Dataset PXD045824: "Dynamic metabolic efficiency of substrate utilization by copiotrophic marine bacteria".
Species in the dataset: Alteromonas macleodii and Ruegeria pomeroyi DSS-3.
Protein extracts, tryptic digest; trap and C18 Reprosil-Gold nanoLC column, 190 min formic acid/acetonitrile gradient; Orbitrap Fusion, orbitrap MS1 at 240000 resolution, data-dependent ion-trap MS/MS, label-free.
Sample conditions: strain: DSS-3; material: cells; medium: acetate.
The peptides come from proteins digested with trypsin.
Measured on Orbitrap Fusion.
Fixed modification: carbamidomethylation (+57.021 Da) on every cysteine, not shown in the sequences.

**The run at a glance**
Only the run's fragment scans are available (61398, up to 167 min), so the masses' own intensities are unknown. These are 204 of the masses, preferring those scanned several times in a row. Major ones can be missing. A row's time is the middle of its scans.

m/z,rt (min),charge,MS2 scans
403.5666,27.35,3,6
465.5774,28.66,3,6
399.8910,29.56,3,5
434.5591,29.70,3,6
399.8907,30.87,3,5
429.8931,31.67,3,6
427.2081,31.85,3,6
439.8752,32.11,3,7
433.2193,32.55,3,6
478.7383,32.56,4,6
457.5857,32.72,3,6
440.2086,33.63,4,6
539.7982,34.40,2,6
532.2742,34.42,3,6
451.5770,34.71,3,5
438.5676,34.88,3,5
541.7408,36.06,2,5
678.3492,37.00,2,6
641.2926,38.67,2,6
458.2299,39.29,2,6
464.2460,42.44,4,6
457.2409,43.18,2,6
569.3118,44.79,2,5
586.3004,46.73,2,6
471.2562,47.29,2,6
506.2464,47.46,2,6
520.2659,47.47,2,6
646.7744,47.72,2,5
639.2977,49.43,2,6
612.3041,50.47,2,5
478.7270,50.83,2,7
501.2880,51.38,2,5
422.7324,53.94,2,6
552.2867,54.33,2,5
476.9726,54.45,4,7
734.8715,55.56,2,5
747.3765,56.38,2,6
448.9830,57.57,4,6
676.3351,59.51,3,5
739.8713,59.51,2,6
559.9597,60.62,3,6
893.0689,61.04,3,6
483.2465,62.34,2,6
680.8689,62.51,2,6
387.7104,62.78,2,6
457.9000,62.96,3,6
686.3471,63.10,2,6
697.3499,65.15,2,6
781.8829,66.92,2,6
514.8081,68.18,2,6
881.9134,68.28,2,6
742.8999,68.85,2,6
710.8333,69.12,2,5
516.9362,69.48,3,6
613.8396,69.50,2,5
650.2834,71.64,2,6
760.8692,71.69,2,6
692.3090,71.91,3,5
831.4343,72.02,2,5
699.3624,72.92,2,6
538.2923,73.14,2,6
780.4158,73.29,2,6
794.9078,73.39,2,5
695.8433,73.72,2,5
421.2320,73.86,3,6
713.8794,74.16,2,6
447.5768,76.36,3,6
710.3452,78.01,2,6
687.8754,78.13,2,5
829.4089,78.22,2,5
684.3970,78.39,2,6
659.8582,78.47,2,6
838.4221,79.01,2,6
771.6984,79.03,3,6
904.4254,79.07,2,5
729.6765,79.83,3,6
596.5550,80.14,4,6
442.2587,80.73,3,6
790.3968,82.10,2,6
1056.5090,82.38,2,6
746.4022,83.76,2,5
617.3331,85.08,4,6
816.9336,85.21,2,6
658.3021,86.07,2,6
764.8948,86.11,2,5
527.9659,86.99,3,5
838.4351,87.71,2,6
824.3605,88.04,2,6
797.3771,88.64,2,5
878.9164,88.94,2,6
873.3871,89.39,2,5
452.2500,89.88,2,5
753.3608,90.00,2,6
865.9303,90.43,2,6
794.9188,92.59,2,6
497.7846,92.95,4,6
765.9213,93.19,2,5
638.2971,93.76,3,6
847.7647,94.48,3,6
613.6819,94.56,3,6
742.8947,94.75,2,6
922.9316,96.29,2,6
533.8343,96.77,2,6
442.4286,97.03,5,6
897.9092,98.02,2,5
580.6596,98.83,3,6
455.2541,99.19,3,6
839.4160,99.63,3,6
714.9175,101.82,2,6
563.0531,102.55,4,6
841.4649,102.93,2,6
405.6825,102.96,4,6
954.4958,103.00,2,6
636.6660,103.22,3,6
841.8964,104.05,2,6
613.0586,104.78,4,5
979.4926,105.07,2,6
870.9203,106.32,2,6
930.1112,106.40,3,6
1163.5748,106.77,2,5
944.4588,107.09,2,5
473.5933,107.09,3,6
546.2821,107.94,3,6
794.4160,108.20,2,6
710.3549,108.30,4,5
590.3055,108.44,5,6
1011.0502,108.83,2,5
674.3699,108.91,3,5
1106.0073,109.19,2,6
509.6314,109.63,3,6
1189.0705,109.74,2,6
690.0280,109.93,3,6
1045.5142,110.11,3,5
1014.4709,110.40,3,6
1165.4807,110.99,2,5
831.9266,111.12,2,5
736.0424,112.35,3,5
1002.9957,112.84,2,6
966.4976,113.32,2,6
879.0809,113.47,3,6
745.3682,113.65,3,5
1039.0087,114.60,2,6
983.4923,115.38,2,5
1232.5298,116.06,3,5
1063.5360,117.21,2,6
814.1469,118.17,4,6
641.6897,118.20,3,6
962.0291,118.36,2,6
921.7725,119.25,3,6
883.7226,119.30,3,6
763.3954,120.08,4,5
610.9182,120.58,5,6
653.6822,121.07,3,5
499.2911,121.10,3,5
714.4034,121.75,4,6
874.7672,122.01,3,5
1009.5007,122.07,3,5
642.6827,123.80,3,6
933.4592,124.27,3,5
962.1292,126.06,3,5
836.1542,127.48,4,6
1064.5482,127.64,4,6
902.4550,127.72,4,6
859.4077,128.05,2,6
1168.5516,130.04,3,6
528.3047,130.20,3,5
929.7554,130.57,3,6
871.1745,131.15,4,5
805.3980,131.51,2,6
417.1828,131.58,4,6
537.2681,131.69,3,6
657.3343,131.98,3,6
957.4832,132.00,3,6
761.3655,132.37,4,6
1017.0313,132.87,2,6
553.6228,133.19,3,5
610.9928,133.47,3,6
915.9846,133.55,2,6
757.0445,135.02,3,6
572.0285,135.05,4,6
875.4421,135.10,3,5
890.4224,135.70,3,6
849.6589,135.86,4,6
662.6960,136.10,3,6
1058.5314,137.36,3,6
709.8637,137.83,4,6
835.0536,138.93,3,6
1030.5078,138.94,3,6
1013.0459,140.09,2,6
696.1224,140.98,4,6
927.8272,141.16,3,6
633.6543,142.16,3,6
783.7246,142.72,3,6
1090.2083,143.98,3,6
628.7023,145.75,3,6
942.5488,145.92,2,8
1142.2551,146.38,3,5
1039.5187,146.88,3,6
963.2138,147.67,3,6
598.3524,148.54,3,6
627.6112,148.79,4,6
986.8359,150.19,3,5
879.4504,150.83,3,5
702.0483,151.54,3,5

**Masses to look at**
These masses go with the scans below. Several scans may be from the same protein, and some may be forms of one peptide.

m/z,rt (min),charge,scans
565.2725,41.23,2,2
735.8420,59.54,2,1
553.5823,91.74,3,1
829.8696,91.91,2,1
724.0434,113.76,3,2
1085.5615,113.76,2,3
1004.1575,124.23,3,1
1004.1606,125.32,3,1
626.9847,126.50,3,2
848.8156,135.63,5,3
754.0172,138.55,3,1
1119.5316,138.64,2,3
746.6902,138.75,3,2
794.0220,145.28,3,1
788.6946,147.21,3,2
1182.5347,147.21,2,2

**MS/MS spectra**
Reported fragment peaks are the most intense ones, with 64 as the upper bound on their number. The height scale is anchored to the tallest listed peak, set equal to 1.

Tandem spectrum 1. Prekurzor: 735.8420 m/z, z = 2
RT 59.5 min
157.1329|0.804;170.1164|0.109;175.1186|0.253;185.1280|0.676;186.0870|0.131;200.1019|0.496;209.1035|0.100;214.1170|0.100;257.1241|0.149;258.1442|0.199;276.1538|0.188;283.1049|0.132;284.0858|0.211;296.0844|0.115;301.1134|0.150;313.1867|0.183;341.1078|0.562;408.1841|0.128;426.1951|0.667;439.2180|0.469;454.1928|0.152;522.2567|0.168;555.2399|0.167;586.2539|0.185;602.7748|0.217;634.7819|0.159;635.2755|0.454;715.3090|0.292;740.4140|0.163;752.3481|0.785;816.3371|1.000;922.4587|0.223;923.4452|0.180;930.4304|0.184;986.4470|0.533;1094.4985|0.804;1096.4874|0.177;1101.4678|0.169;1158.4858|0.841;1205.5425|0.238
Best hit: LAQGDGITEM[Oxidation]YEK
Conf.: confident
From: Glutamyl-tRNA(Gln) amidotransferase subunit A (gatA, Q5LP80)
Ions assigned:
157.1329,a2
185.1280,b2
186.0870,internal-QG
200.1019,internal-AQ
257.1241,internal-AQG
258.1442,y2-H2O
276.1538,y2
301.1134,internal-QGD
313.1867,b3
439.2180,y3
522.2567,y4-CH4SO
586.2539,y4
634.7819,y11-H2O^2
635.2755,y11-NH3^2
752.3481,y6-CH4SO
816.3371,y6
986.4470,y8
1094.4985,y10-CH4SO
1101.4678,y9
1158.4858,y10

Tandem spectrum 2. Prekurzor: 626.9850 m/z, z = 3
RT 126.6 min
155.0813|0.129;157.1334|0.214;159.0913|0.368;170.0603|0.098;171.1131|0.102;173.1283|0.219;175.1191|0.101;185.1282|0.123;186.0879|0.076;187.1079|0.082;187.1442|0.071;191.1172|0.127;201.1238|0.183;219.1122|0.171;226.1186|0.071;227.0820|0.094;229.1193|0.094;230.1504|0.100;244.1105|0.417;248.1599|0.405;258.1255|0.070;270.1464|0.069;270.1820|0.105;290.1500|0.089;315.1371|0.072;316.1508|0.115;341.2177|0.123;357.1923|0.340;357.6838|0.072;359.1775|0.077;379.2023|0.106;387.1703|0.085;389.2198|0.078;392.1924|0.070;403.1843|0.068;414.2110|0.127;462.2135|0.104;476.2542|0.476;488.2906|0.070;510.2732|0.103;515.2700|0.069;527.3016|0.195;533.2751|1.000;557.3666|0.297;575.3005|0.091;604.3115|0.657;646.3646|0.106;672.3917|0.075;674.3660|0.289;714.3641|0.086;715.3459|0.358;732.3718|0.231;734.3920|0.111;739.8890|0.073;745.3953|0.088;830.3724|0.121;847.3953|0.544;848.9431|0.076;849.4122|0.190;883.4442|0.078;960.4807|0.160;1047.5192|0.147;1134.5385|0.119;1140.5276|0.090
Best hit: WGIVAFASSLDQAGPMTK
Conf.: confident
From: Glutamyl-tRNA(Gln) amidotransferase subunit A (gatA, Q5LP80)
Ions assigned:
155.0813,internal-GP
159.0913,Imm-W
171.1131,internal-GI
173.1283,internal-SL-CO
191.1172,internal-AF-CO
201.1238,internal-SL
219.1122,internal-AF
226.1186,internal-AGP
229.1193,internal-LD
230.1504,y2-H2O
244.1105,b2
248.1599,y2
270.1820,internal-GIV
290.1500,internal-AFA
316.1508,internal-SLD
341.2177,internal-GIVA
357.1923,b3
357.6838,y7-H2O^2
379.2023,y3
387.1703,internal-GPMT
389.2198,internal-VAFA
403.1843,internal-SSLD
476.2542,y4
515.2700,y5-H2O
527.3016,b5
533.2751,y5
604.3115,y6
674.3660,b6
714.3641,y7-H2O
715.3459,y7-NH3
732.3718,y7
745.3953,b7
830.3724,y8-NH3
847.3953,y8
960.4807,y9
1047.5192,y10
1134.5385,y11

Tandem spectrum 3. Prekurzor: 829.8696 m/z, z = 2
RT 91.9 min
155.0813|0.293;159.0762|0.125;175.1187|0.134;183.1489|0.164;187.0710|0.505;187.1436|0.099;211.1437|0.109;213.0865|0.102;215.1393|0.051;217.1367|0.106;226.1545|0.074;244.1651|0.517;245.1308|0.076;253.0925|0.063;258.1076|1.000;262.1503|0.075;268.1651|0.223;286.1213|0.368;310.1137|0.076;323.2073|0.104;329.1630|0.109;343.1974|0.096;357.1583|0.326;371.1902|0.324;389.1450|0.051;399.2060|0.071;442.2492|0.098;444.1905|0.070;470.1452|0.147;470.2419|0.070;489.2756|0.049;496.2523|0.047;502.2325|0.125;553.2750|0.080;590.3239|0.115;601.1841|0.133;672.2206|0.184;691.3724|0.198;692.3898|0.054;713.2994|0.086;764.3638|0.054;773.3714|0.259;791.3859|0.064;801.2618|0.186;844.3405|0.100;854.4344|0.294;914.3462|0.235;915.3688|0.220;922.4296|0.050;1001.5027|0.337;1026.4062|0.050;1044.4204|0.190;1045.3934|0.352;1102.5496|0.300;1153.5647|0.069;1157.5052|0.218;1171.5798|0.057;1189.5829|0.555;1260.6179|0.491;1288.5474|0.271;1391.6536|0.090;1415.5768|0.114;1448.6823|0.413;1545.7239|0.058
Best hit: DAAIMLEAMCGHDPK
Conf.: confident
From: Glutamyl-tRNA(Gln) amidotransferase subunit A (gatA, Q5LP80)
Ions assigned:
159.0762,a2
187.0710,b2
226.1545,y2-H2O
244.1651,y2
258.1076,b3
310.1137,internal-GHD
343.1974,a4
371.1902,b4
470.1452,internal-CGHD
496.2523,y4
502.2325,b5
553.2750,y5
713.2994,y6
844.3405,y7
915.3688,y8
1026.4062,y9-H2O
1044.4204,y9
1157.5052,y10
1288.5474,y11
1415.5768,b13
Probable co-eluting peptide: LPGMASTFYTTQVSR, charge 2, m/z 829.91; its peaks: y1 175.1187, b2 211.1437, y2 262.1503, b3 268.1651, b4 399.2060, b5 470.2419, y4 489.2756, y5 590.3239, y6 691.3724, y7 854.4344, y8 1001.5027, y9 1102.5496, y10 1189.5829, y11 1260.6179, y12 1391.6536, y13 1448.6823, y14 1545.7239

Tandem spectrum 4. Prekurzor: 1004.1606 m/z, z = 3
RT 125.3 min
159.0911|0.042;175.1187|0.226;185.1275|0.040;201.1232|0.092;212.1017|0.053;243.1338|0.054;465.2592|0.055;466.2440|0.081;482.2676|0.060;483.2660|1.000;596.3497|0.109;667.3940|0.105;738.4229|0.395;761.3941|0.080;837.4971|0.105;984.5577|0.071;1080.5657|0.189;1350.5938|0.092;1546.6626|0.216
Best hit: ASDYAALTEDHNAADPALEAFVAALPPGGR
Conf.: possible
From: Methyltransferase domain-containing protein (SPO3211, Q5LNJ3), if the peptide is right
Ions assigned:
175.1187,y1
185.1275,internal-AL
212.1017,internal-PGG
243.1338,internal-LE
466.2440,y5-NH3
483.2660,y5
596.3497,y6
667.3940,y7
738.4229,y8
837.4971,y9
984.5577,y10

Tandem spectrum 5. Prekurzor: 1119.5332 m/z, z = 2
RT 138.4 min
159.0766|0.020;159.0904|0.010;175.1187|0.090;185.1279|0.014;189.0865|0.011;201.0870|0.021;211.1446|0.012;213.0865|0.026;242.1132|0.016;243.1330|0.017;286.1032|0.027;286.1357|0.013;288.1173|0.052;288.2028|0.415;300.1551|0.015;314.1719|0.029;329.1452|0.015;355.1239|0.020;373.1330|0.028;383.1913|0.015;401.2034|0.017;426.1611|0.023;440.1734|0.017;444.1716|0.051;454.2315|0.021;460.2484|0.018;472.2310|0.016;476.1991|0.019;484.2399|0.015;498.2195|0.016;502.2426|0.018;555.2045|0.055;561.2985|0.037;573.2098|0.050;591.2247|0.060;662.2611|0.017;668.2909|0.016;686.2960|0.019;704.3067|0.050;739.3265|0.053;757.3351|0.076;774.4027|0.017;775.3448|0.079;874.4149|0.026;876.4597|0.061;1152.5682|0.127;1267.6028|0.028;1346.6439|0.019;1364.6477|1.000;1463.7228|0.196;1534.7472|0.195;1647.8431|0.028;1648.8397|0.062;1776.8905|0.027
Best hit: DSTSAELAVPDFEAMLTGDIR
Conf.: confident
From: Glutamyl-tRNA(Gln) amidotransferase subunit A (gatA, Q5LP80)
Ions assigned:
159.0766,internal-SA
175.1187,y1
185.1279,internal-LA
189.0865,internal-ST
201.0870,internal-AE
213.0865,internal-PD
243.1330,internal-EL
286.1032,b3-H2O
288.1173,internal-SAE
288.2028,y2
314.1719,internal-AEL
373.1330,b4-H2O
383.1913,internal-AVPD
401.2034,internal-SAEL
444.1716,b5-H2O
460.2484,y4
561.2985,y5
573.2098,b6-H2O
591.2247,b6
686.2960,b7-H2O
704.3067,b7
757.3351,b8-H2O
775.3448,b8
874.4149,b9
876.4597,y8
1152.5682,y10
1267.6028,y11
1346.6439,y12-H2O
1364.6477,y12
1463.7228,y13
1534.7472,y14
1647.8431,y15
1776.8905,y16

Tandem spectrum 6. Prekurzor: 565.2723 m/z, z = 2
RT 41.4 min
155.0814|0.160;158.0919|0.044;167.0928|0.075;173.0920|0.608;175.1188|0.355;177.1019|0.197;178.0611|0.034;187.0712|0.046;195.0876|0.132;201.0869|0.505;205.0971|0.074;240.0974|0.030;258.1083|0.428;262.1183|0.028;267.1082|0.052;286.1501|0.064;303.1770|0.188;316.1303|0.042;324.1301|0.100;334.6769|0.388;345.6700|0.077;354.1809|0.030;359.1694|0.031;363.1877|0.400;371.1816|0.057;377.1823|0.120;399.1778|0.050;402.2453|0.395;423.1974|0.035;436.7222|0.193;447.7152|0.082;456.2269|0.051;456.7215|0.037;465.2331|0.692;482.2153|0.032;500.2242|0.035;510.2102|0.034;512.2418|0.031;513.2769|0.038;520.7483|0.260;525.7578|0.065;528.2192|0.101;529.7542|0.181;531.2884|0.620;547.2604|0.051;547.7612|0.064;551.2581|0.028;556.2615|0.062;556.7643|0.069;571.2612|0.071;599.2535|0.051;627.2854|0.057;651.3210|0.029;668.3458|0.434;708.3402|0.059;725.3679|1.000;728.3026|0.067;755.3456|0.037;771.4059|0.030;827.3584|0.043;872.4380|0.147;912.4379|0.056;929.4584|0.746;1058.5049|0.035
Best hit: AEGFGHEVQR
Conf.: confident
From: Glutamyl-tRNA(Gln) amidotransferase subunit A (gatA, Q5LP80)
Ions assigned:
158.0919,y1-NH3
167.0928,internal-GH-CO
173.0920,a2
175.1188,y1
177.1019,internal-GF-CO
187.0712,internal-EG
195.0876,internal-GH
201.0869,b2
205.0971,internal-GF
240.0974,b3-H2O
258.1083,b3
262.1183,internal-GFG
267.1082,internal-HE
286.1501,y2-NH3
303.1770,y2
324.1301,internal-GHE
334.6769,y5^2
354.1809,y6-H2O^2
363.1877,y6^2
399.1778,internal-GFGH
402.2453,y3
423.1974,internal-GHEV
436.7222,y7^2
456.2269,y8-H2O^2
456.7215,y8-NH3^2
465.2331,y8^2
513.2769,y4-H2O
520.7483,y9-H2O^2
529.7542,y9^2
531.2884,y4
556.2615,precursor-H2O^2
556.7643,precursor-NH3^2
571.2612,a6
599.2535,b6
651.3210,y5-NH3
668.3458,y5
708.3402,y6-NH3
725.3679,y6
728.3026,b7
872.4380,y7
912.4379,y8-NH3
929.4584,y8
1058.5049,y9

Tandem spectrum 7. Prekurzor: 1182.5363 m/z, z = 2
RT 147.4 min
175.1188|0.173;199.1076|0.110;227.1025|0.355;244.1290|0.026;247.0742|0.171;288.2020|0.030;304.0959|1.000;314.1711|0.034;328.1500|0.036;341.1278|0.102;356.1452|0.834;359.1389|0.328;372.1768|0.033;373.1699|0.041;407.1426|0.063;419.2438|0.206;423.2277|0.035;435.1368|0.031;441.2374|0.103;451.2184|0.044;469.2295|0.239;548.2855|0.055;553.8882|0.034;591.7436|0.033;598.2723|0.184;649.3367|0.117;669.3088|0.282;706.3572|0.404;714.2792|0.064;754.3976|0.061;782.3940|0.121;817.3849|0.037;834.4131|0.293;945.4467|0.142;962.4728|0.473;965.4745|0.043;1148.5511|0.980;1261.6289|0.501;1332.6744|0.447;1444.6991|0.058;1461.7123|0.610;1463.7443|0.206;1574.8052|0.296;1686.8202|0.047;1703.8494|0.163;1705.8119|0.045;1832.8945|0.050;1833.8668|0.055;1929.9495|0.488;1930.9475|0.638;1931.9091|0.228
Best hit: MDGMPEEIEALWQQGTEMLR
Conf.: confident
From: Glutamyl-tRNA(Gln) amidotransferase subunit A (gatA, Q5LP80)
Ions assigned:
175.1188,y1
199.1076,internal-PE-CO
227.1025,internal-PE
247.0742,b2
288.2020,y2
304.0959,b3
314.1711,internal-IEA
356.1452,internal-PEE
372.1768,internal-EEI
407.1426,a4
419.2438,y3
435.1368,b4
469.2295,internal-PEEI
548.2855,y4
598.2723,internal-PEEIE
649.3367,y5
669.3088,internal-PEEIEA
706.3572,y6
817.3849,y7-NH3
834.4131,y7
945.4467,y8-NH3
962.4728,y8
965.4745,y16^2
1148.5511,y9
1261.6289,y10
1332.6744,y11
1444.6991,y12-NH3
1461.7123,y12
1574.8052,y13
1686.8202,y14-NH3
1703.8494,y14
1832.8945,y15
1929.9495,y16
1930.9475,y16 13C

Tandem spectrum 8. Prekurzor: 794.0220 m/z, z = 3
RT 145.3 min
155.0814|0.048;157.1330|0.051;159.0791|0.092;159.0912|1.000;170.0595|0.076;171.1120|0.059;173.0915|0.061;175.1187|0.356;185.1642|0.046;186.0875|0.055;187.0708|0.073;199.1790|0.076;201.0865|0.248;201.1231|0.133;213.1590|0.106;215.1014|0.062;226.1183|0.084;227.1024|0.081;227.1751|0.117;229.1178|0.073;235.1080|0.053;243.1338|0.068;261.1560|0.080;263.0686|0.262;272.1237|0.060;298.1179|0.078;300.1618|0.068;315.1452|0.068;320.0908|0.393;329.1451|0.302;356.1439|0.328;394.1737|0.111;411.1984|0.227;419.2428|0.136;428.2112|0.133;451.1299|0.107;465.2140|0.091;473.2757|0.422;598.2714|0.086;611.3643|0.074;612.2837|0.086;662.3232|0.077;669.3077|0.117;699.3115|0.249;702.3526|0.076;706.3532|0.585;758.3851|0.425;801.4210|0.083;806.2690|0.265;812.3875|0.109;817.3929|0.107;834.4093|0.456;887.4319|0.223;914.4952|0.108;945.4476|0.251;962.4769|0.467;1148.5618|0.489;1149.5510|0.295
Compared with scan 7, this peptide measures about 15.99 Da heavier. The peaks in common include that scan's y1, y3, y6, y7, y8 and y9. Shifted by that mass: that scan's b3 to 320.0908, b4 to 451.1299.
Best hit: M[Oxidation]DGMPEEIEALWQQGTEMLR
Conf.: confident
From: Glutamyl-tRNA(Gln) amidotransferase subunit A (gatA, Q5LP80)
Ions assigned:
159.0912,Imm-W
173.0915,internal-EA-CO
175.1187,y1
186.0875,internal-QG
201.0865,internal-EA
227.1024,internal-PE
243.1338,internal-EI
263.0686,b2
315.1452,internal-WQ
320.0908,b3
356.1439,internal-PEE
419.2428,y3
451.1299,b4
598.2714,internal-PEEIE
669.3077,internal-PEEIEA
706.3532,y6
806.2690,b7
817.3929,y7-NH3
834.4093,y7
945.4476,y8-NH3
962.4769,y8
1148.5618,y9

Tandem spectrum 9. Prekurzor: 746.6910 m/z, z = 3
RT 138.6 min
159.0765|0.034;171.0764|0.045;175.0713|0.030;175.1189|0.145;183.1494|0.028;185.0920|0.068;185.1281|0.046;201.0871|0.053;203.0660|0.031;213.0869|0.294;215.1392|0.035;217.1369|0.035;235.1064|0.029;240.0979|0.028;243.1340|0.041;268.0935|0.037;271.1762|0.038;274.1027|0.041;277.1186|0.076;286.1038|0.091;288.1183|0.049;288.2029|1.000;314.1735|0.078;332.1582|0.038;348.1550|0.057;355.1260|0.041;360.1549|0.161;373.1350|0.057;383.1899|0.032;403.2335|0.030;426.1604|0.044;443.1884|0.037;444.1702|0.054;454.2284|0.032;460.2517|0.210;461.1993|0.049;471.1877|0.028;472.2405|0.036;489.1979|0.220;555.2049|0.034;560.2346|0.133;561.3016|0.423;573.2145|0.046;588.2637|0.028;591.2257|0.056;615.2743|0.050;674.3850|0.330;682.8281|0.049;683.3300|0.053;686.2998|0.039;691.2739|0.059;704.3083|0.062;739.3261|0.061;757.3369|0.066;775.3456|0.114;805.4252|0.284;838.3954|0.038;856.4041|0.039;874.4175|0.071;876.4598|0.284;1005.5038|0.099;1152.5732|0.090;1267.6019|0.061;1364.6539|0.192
The same neutral mass as scan 5, in a different charge state and at about the same time. Recurring here: scan 5's y1, y2, y4, y5, y8, y10, y11 and y12.
Best hit: DSTSAELAVPDFEAMLTGDIR
Conf.: confident
From: Glutamyl-tRNA(Gln) amidotransferase subunit A (gatA, Q5LP80)
Ions assigned:
159.0765,internal-SA
175.0713,a2
175.1189,y1
185.0920,internal-PD-CO
185.1281,internal-LA
201.0871,internal-AE
203.0660,b2
213.0869,internal-PD
215.1392,internal-LT
243.1340,internal-EL
271.1762,y2-NH3
274.1027,internal-TGD
277.1186,internal-FE
286.1038,b3-H2O
288.1183,internal-SAE
288.2029,y2
314.1735,internal-AEL
348.1550,internal-FEA
360.1549,internal-PDF
373.1350,b4-H2O
383.1899,internal-AVPD
403.2335,y3
444.1702,b5-H2O
460.2517,y4
489.1979,internal-PDFE
560.2346,internal-PDFEA
561.3016,y5
573.2145,b6-H2O
591.2257,b6
674.3850,y6
682.8281,y12^2
683.3300,y12^2 13C
686.2998,b7-H2O
691.2739,internal-PDFEAM
704.3083,b7
757.3369,b8-H2O
775.3456,b8
805.4252,y7
856.4041,b9-H2O
874.4175,b9
876.4598,y8
1005.5038,y9
1152.5732,y10
1267.6019,y11
1364.6539,y12

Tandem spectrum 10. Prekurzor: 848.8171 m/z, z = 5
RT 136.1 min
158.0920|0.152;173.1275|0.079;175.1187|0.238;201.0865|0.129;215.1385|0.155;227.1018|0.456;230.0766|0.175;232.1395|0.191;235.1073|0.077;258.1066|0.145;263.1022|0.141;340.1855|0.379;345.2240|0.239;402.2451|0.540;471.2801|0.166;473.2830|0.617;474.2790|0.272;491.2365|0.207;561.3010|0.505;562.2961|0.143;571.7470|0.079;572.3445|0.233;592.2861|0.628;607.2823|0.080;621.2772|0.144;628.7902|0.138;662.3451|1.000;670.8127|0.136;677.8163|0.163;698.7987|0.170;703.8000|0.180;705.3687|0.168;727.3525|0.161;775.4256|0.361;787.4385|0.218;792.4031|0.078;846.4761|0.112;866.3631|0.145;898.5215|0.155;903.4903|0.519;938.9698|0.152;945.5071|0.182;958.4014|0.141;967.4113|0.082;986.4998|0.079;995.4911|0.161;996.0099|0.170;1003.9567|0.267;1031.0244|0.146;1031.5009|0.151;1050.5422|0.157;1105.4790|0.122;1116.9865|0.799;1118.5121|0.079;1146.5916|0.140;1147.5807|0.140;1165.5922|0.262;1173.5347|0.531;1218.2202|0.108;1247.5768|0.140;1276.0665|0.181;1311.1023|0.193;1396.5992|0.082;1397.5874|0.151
Best hit: unknown
Some peaks fit a peptide that may have been co-isolated: NASHQDTGFFTEALSERDPELFGAITSELGR, charge 4, m/z 849.66; its peaks: y1 175.1187, y2 232.1395, y3 345.2240, y5 561.3010, y6 662.3451, y7 775.4256, y9 903.4903, b9 958.4014

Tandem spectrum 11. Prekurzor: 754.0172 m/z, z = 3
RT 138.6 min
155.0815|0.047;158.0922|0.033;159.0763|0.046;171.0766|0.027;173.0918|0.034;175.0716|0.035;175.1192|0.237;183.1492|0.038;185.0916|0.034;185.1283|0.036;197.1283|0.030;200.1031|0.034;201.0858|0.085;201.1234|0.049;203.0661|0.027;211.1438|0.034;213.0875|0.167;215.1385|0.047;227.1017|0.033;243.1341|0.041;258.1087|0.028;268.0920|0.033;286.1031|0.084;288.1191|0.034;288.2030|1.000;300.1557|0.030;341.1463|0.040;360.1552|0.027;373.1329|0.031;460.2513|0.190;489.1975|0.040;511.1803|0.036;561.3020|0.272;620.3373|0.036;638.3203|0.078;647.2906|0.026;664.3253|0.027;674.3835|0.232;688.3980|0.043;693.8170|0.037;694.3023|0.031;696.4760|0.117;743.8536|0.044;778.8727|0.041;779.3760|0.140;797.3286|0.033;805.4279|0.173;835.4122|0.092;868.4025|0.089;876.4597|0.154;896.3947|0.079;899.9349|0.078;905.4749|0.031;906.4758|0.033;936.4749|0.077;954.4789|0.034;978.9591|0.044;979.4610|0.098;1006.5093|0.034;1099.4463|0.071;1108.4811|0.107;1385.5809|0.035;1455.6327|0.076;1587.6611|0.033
Against scan 5, this peptide measures about 21.98 Da heavier. The peaks in common include that scan's y1, y2, y4, y5 and y8.
Best hit: DSTSAELAVPDFEAMLTGDIR and a sodium ion in place of a proton (+21.982 Da), position not fixed by the fragments
Conf.: probable
From: Glutamyl-tRNA(Gln) amidotransferase subunit A (gatA, Q5LP80)
Ions assigned:
158.0922,y1-NH3
159.0763,internal-SA
173.0918,internal-AE-CO
175.0716,a2
175.1192,y1
185.1283,internal-LA
197.1283,internal-VP
201.0858,internal-AE
203.0661,b2
215.1385,internal-LT
243.1341,internal-EL
286.1031,b3-H2O
288.1191,internal-SAE
288.2030,y2
373.1329,b4-H2O
460.2513,y4
511.1803,internal-PD[Cation:Na]FE
561.3020,y5
674.3835,y6
693.8170,y12^2
778.8727,y14^2
805.4279,y7
835.4122,y15^2
876.4597,y8
899.9349,y16^2
1108.4811,b11
1455.6327,b14

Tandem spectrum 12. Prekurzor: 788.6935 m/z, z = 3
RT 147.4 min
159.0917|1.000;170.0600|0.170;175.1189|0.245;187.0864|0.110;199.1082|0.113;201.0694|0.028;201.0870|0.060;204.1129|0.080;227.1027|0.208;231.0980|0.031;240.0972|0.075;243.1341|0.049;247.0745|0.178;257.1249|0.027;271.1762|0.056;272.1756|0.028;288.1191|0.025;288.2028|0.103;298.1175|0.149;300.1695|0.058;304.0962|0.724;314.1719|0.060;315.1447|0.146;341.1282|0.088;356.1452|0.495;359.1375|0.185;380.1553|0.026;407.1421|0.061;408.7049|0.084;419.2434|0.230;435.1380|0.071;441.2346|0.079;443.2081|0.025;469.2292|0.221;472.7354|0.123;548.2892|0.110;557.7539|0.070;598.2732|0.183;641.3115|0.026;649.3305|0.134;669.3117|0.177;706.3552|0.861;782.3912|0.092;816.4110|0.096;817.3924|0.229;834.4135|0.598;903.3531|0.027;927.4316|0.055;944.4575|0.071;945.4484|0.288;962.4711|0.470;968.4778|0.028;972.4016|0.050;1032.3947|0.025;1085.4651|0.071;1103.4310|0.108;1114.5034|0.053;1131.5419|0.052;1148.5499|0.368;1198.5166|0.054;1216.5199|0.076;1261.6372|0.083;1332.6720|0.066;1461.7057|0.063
Same neutral mass as scan 7, in a different charge state and at about the same time. Recurring here: scan 7's y5, y6, y7, y8, y9, y10, y11 and y12.
Best hit: MDGMPEEIEALWQQGTEMLR
Conf.: confident
From: Glutamyl-tRNA(Gln) amidotransferase subunit A (gatA, Q5LP80)
Ions assigned:
159.0917,Imm-W
175.1189,y1
199.1082,internal-PE-CO
201.0870,internal-EA
227.1027,internal-PE
231.0980,internal-TE
243.1341,internal-EI
247.0745,b2
257.1249,internal-QQ
271.1762,y2-NH3
272.1756,internal-LW-CO
288.1191,internal-GTE
288.2028,y2
300.1695,internal-LW
304.0962,b3
314.1719,internal-IEA
315.1447,internal-WQ
356.1452,internal-PEE
407.1421,a4
408.7049,y7-H2O^2
419.2434,y3
435.1380,b4
469.2292,internal-PEEI
472.7354,y8-H2O^2
548.2892,y4
598.2732,internal-PEEIE
649.3305,y5
669.3117,internal-PEEIEA
706.3552,y6
817.3924,y7-NH3
834.4135,y7
903.3531,b8
944.4575,y8-H2O
945.4484,y8-NH3
962.4711,y8
1032.3947,b9
1103.4310,b10
1148.5499,y9
1198.5166,b11-H2O
1216.5199,b11
1261.6372,y10
1332.6720,y11
1461.7057,y12

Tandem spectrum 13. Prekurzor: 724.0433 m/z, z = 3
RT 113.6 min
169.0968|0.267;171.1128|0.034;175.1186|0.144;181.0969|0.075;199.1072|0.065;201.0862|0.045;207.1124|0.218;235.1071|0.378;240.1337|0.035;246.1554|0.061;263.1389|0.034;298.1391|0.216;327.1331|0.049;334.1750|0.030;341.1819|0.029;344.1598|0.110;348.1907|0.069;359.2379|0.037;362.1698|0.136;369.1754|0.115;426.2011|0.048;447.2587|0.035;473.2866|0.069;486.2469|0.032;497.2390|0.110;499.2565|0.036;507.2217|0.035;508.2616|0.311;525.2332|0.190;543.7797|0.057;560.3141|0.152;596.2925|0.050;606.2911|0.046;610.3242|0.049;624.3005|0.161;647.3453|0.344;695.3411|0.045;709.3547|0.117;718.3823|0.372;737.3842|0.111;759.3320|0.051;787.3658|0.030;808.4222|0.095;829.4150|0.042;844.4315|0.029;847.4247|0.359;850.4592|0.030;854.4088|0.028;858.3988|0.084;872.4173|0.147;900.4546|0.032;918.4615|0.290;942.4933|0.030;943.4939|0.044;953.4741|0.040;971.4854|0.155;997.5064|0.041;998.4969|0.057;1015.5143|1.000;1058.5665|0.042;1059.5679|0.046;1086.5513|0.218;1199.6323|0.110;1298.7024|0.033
Best hit: YALPTYYVIAPAEASSNLAR
Conf.: confident
From: Glutamyl-tRNA(Gln) amidotransferase subunit A (gatA, Q5LP80)
Ions assigned:
169.0968,internal-AP
171.1128,internal-PT-CO
175.1186,y1
181.0969,internal-PT-H2O
199.1072,internal-PT
201.0862,internal-AE
207.1124,a2
235.1071,b2
240.1337,internal-APA
246.1554,y2
263.1389,internal-YV
298.1391,internal-PAE
327.1331,internal-YY
344.1598,internal-PTY-H2O
348.1907,b3
359.2379,y3
362.1698,internal-PTY
369.1754,internal-APAE
426.2011,internal-YYV
447.2587,internal-YVIA
473.2866,y4
499.2565,y10-H2O^2
508.2616,y10^2
525.2332,internal-PTYY
543.7797,y11^2
560.3141,y5
624.3005,internal-PTYYV
647.3453,y6
709.3547,b6
718.3823,y7
737.3842,internal-PTYYVI
829.4150,y8-H2O
847.4247,y8
854.4088,b7-H2O
872.4173,b7
900.4546,y9-H2O
918.4615,y9
943.4939,a8
953.4741,b8-H2O
971.4854,b8
997.5064,y10-H2O
998.4969,y10-NH3
1015.5143,y10
1086.5513,y11
1199.6323,y12
1298.7024,y13

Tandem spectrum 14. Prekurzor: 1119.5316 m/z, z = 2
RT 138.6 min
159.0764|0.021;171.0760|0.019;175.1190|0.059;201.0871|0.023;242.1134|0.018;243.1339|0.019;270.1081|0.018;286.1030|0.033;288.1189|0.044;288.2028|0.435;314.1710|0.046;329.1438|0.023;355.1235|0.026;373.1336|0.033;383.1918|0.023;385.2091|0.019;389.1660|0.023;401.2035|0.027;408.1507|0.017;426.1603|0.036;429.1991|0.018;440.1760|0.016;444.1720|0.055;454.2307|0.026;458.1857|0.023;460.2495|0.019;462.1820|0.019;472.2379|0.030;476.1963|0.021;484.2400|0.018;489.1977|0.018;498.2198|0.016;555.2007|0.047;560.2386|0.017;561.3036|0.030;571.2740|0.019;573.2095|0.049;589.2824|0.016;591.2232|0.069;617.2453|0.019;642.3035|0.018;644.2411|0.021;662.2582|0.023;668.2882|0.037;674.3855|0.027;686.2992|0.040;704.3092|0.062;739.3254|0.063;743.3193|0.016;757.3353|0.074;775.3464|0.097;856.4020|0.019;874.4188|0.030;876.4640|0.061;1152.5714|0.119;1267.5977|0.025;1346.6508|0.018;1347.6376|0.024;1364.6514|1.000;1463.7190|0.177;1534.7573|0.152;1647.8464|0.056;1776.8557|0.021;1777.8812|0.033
The same neutral mass as scan 9, in a different charge state and at about the same time. Shared peaks include that scan's y2, y4, y5, y6, y8, y10, y11 and y12.
Best hit: DSTSAELAVPDFEAMLTGDIR
Conf.: confident
From: Glutamyl-tRNA(Gln) amidotransferase subunit A (gatA, Q5LP80)
Ions assigned:
159.0764,internal-SA
175.1190,y1
201.0871,internal-AE
243.1339,internal-EL
270.1081,internal-SAE-H2O
286.1030,b3-H2O
288.1189,internal-SAE
288.2028,y2
314.1710,internal-AEL
373.1336,b4-H2O
383.1918,internal-AVPD
385.2091,internal-AELA
389.1660,internal-TSAE
401.2035,internal-SAEL
444.1720,b5-H2O
460.2495,y4
462.1820,b5
489.1977,internal-PDFE
560.2386,internal-PDFEA
561.3036,y5
573.2095,b6-H2O
591.2232,b6
674.3855,y6
686.2992,b7-H2O
704.3092,b7
757.3353,b8-H2O
775.3464,b8
856.4020,b9-H2O
874.4188,b9
876.4640,y8
1152.5714,y10
1267.5977,y11
1346.6508,y12-H2O
1364.6514,y12
1463.7190,y13
1534.7573,y14
1647.8464,y15

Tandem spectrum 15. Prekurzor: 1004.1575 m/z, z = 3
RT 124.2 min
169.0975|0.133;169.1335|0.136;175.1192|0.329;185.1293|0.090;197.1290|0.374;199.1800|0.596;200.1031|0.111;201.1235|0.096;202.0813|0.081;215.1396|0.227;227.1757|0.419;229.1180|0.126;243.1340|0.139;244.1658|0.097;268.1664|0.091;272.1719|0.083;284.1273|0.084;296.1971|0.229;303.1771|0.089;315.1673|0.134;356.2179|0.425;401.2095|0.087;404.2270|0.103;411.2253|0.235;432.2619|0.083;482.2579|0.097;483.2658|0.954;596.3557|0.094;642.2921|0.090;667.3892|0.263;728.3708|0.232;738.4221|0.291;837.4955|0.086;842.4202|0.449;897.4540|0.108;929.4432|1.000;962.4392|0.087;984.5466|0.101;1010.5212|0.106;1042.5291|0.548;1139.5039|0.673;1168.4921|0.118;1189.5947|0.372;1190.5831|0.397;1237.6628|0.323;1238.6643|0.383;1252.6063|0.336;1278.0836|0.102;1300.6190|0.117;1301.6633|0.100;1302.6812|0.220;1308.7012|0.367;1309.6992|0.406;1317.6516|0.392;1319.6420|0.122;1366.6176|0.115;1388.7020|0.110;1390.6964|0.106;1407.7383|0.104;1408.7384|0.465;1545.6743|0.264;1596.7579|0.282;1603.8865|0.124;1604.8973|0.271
Best hit: ASDYAALTEDHNAADPALEAFVAALPPGGR
Conf.: probable
From: Methyltransferase domain-containing protein (SPO3211, Q5LNJ3)
Ions assigned:
175.1192,y1
483.2658,y5
596.3557,y6
667.3892,y7
738.4221,y8
837.4955,y9
984.5466,y10
1545.6743,b15

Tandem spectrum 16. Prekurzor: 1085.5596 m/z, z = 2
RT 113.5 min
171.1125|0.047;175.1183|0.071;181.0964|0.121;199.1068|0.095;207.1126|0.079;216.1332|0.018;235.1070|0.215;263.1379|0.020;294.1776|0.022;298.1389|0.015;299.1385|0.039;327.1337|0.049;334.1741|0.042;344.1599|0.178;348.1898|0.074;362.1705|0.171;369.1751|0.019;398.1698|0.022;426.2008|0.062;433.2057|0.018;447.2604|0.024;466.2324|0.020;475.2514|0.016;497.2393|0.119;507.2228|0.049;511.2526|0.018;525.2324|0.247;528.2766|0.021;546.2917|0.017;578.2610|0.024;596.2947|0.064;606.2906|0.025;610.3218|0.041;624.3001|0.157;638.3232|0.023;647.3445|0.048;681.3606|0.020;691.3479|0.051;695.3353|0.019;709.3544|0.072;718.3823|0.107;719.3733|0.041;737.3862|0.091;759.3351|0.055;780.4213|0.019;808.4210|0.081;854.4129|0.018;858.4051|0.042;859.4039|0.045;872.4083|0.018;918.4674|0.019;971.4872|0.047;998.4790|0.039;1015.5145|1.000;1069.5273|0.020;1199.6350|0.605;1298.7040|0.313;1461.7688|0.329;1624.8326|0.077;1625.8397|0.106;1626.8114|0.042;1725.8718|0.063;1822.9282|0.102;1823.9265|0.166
The same neutral mass as scan 13, at another charge and at about the same time. The peaks in common include scan 13's b8, y1, y6, y7, y9, y10, y12 and y13.
Best hit: YALPTYYVIAPAEASSNLAR
Conf.: confident
From: Glutamyl-tRNA(Gln) amidotransferase subunit A (gatA, Q5LP80)
Ions assigned:
171.1125,internal-PT-CO
175.1183,y1
181.0964,internal-PT-H2O
199.1068,internal-PT
207.1126,a2
235.1070,b2
263.1379,internal-YV
298.1389,internal-PAE
299.1385,internal-YY-CO
327.1337,internal-YY
344.1599,internal-PTY-H2O
348.1898,b3
362.1705,internal-PTY
369.1751,internal-APAE
426.2008,internal-YYV
447.2604,internal-YVIA
475.2514,internal-LPTY
525.2324,internal-PTYY
528.2766,b5-H2O
546.2917,b5
624.3001,internal-PTYYV
647.3445,y6
681.3606,a6
691.3479,b6-H2O
709.3544,b6
718.3823,y7
737.3862,internal-PTYYVI
854.4129,b7-H2O
872.4083,b7
918.4674,y9
971.4872,b8
998.4790,y10-NH3
1015.5145,y10
1069.5273,y11-NH3
1199.6350,y12
1298.7040,y13
1461.7688,y14
1624.8326,y15
1625.8397,y15 13C
1725.8718,y16
1822.9282,y17
1823.9265,y17 13C

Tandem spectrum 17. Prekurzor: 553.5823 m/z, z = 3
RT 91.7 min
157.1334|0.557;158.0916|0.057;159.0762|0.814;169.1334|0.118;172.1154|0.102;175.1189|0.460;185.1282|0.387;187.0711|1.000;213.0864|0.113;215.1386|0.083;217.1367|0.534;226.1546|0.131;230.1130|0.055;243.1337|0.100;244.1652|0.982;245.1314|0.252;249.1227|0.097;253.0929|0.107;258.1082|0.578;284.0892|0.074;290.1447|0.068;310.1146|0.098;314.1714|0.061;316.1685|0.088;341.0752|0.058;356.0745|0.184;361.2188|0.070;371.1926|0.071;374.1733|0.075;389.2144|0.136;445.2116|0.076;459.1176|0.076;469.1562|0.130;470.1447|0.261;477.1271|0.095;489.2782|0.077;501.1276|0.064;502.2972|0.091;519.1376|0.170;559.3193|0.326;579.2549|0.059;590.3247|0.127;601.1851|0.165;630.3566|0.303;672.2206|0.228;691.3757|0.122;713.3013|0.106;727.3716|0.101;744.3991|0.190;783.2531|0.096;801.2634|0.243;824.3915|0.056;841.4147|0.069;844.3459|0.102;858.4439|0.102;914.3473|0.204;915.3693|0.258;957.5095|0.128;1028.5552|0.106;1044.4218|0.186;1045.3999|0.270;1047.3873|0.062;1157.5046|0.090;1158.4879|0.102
The same neutral mass as scan 3, in a different charge state and at about the same time. Recurring here: that scan's b2, b3, b4, y2, y6, y7, y9 and y10.
Best hit: DAAIMLEAMCGHDPK
Conf.: confident
From: Glutamyl-tRNA(Gln) amidotransferase subunit A (gatA, Q5LP80)
Ions assigned:
159.0762,a2
187.0711,b2
226.1546,y2-H2O
230.1130,a3
244.1652,y2
258.1082,b3
310.1146,internal-GHD
314.1714,internal-LEA
316.1685,internal-AIM
371.1926,b4
374.1733,internal-MLE
445.2116,internal-MLEA
470.1447,internal-CGHD
579.2549,y10^2
713.3013,y6
844.3459,y7
1044.4218,y9
1157.5046,y10

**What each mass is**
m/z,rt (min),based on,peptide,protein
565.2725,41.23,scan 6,AEGFGHEVQR,gatA
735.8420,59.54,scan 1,LAQGDGITEM[Oxidation]YEK,gatA
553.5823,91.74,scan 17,DAAIMLEAMCGHDPK,gatA
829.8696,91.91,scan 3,DAAIMLEAMCGHDPK,gatA
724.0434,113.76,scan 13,YALPTYYVIAPAEASSNLAR,gatA
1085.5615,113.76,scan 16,YALPTYYVIAPAEASSNLAR,gatA
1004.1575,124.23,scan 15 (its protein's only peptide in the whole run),ASDYAALTEDHNAADPALEAFVAALPPGGR,Methyltransferase domain-containing protein (Q5LNJ3) (rests on one peptide)
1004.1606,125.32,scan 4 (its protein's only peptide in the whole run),ASDYAALTEDHNAADPALEAFVAALPPGGR (uncertain),"Methyltransferase domain-containing protein (Q5LNJ3), if the peptide is right (rests on one peptide)"
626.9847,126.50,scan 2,WGIVAFASSLDQAGPMTK,gatA
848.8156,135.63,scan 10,no label,-
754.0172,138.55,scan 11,"DSTSAELAVPDFEAMLTGDIR, carrying a sodium ion in place of a proton (+21.982 Da) at an undetermined site",gatA
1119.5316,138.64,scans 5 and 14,DSTSAELAVPDFEAMLTGDIR,gatA
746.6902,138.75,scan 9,DSTSAELAVPDFEAMLTGDIR,gatA
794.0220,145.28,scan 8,M[Oxidation]DGMPEEIEALWQQGTEMLR,gatA
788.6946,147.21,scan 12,MDGMPEEIEALWQQGTEMLR,gatA
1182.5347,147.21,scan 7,MDGMPEEIEALWQQGTEMLR,gatA

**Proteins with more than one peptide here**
- Scans 1, 2, 3, 5, 6, 7, 8, 9, 11, 12, 13, 14, 16 and 17: 7 peptides of Glutamyl-tRNA(Gln) amidotransferase subunit A (gatA, Q5LP80). These scans cover residues 206-223, 227-262, 274-293, 309-328, 340-352 and 355-364 of its 496 residues.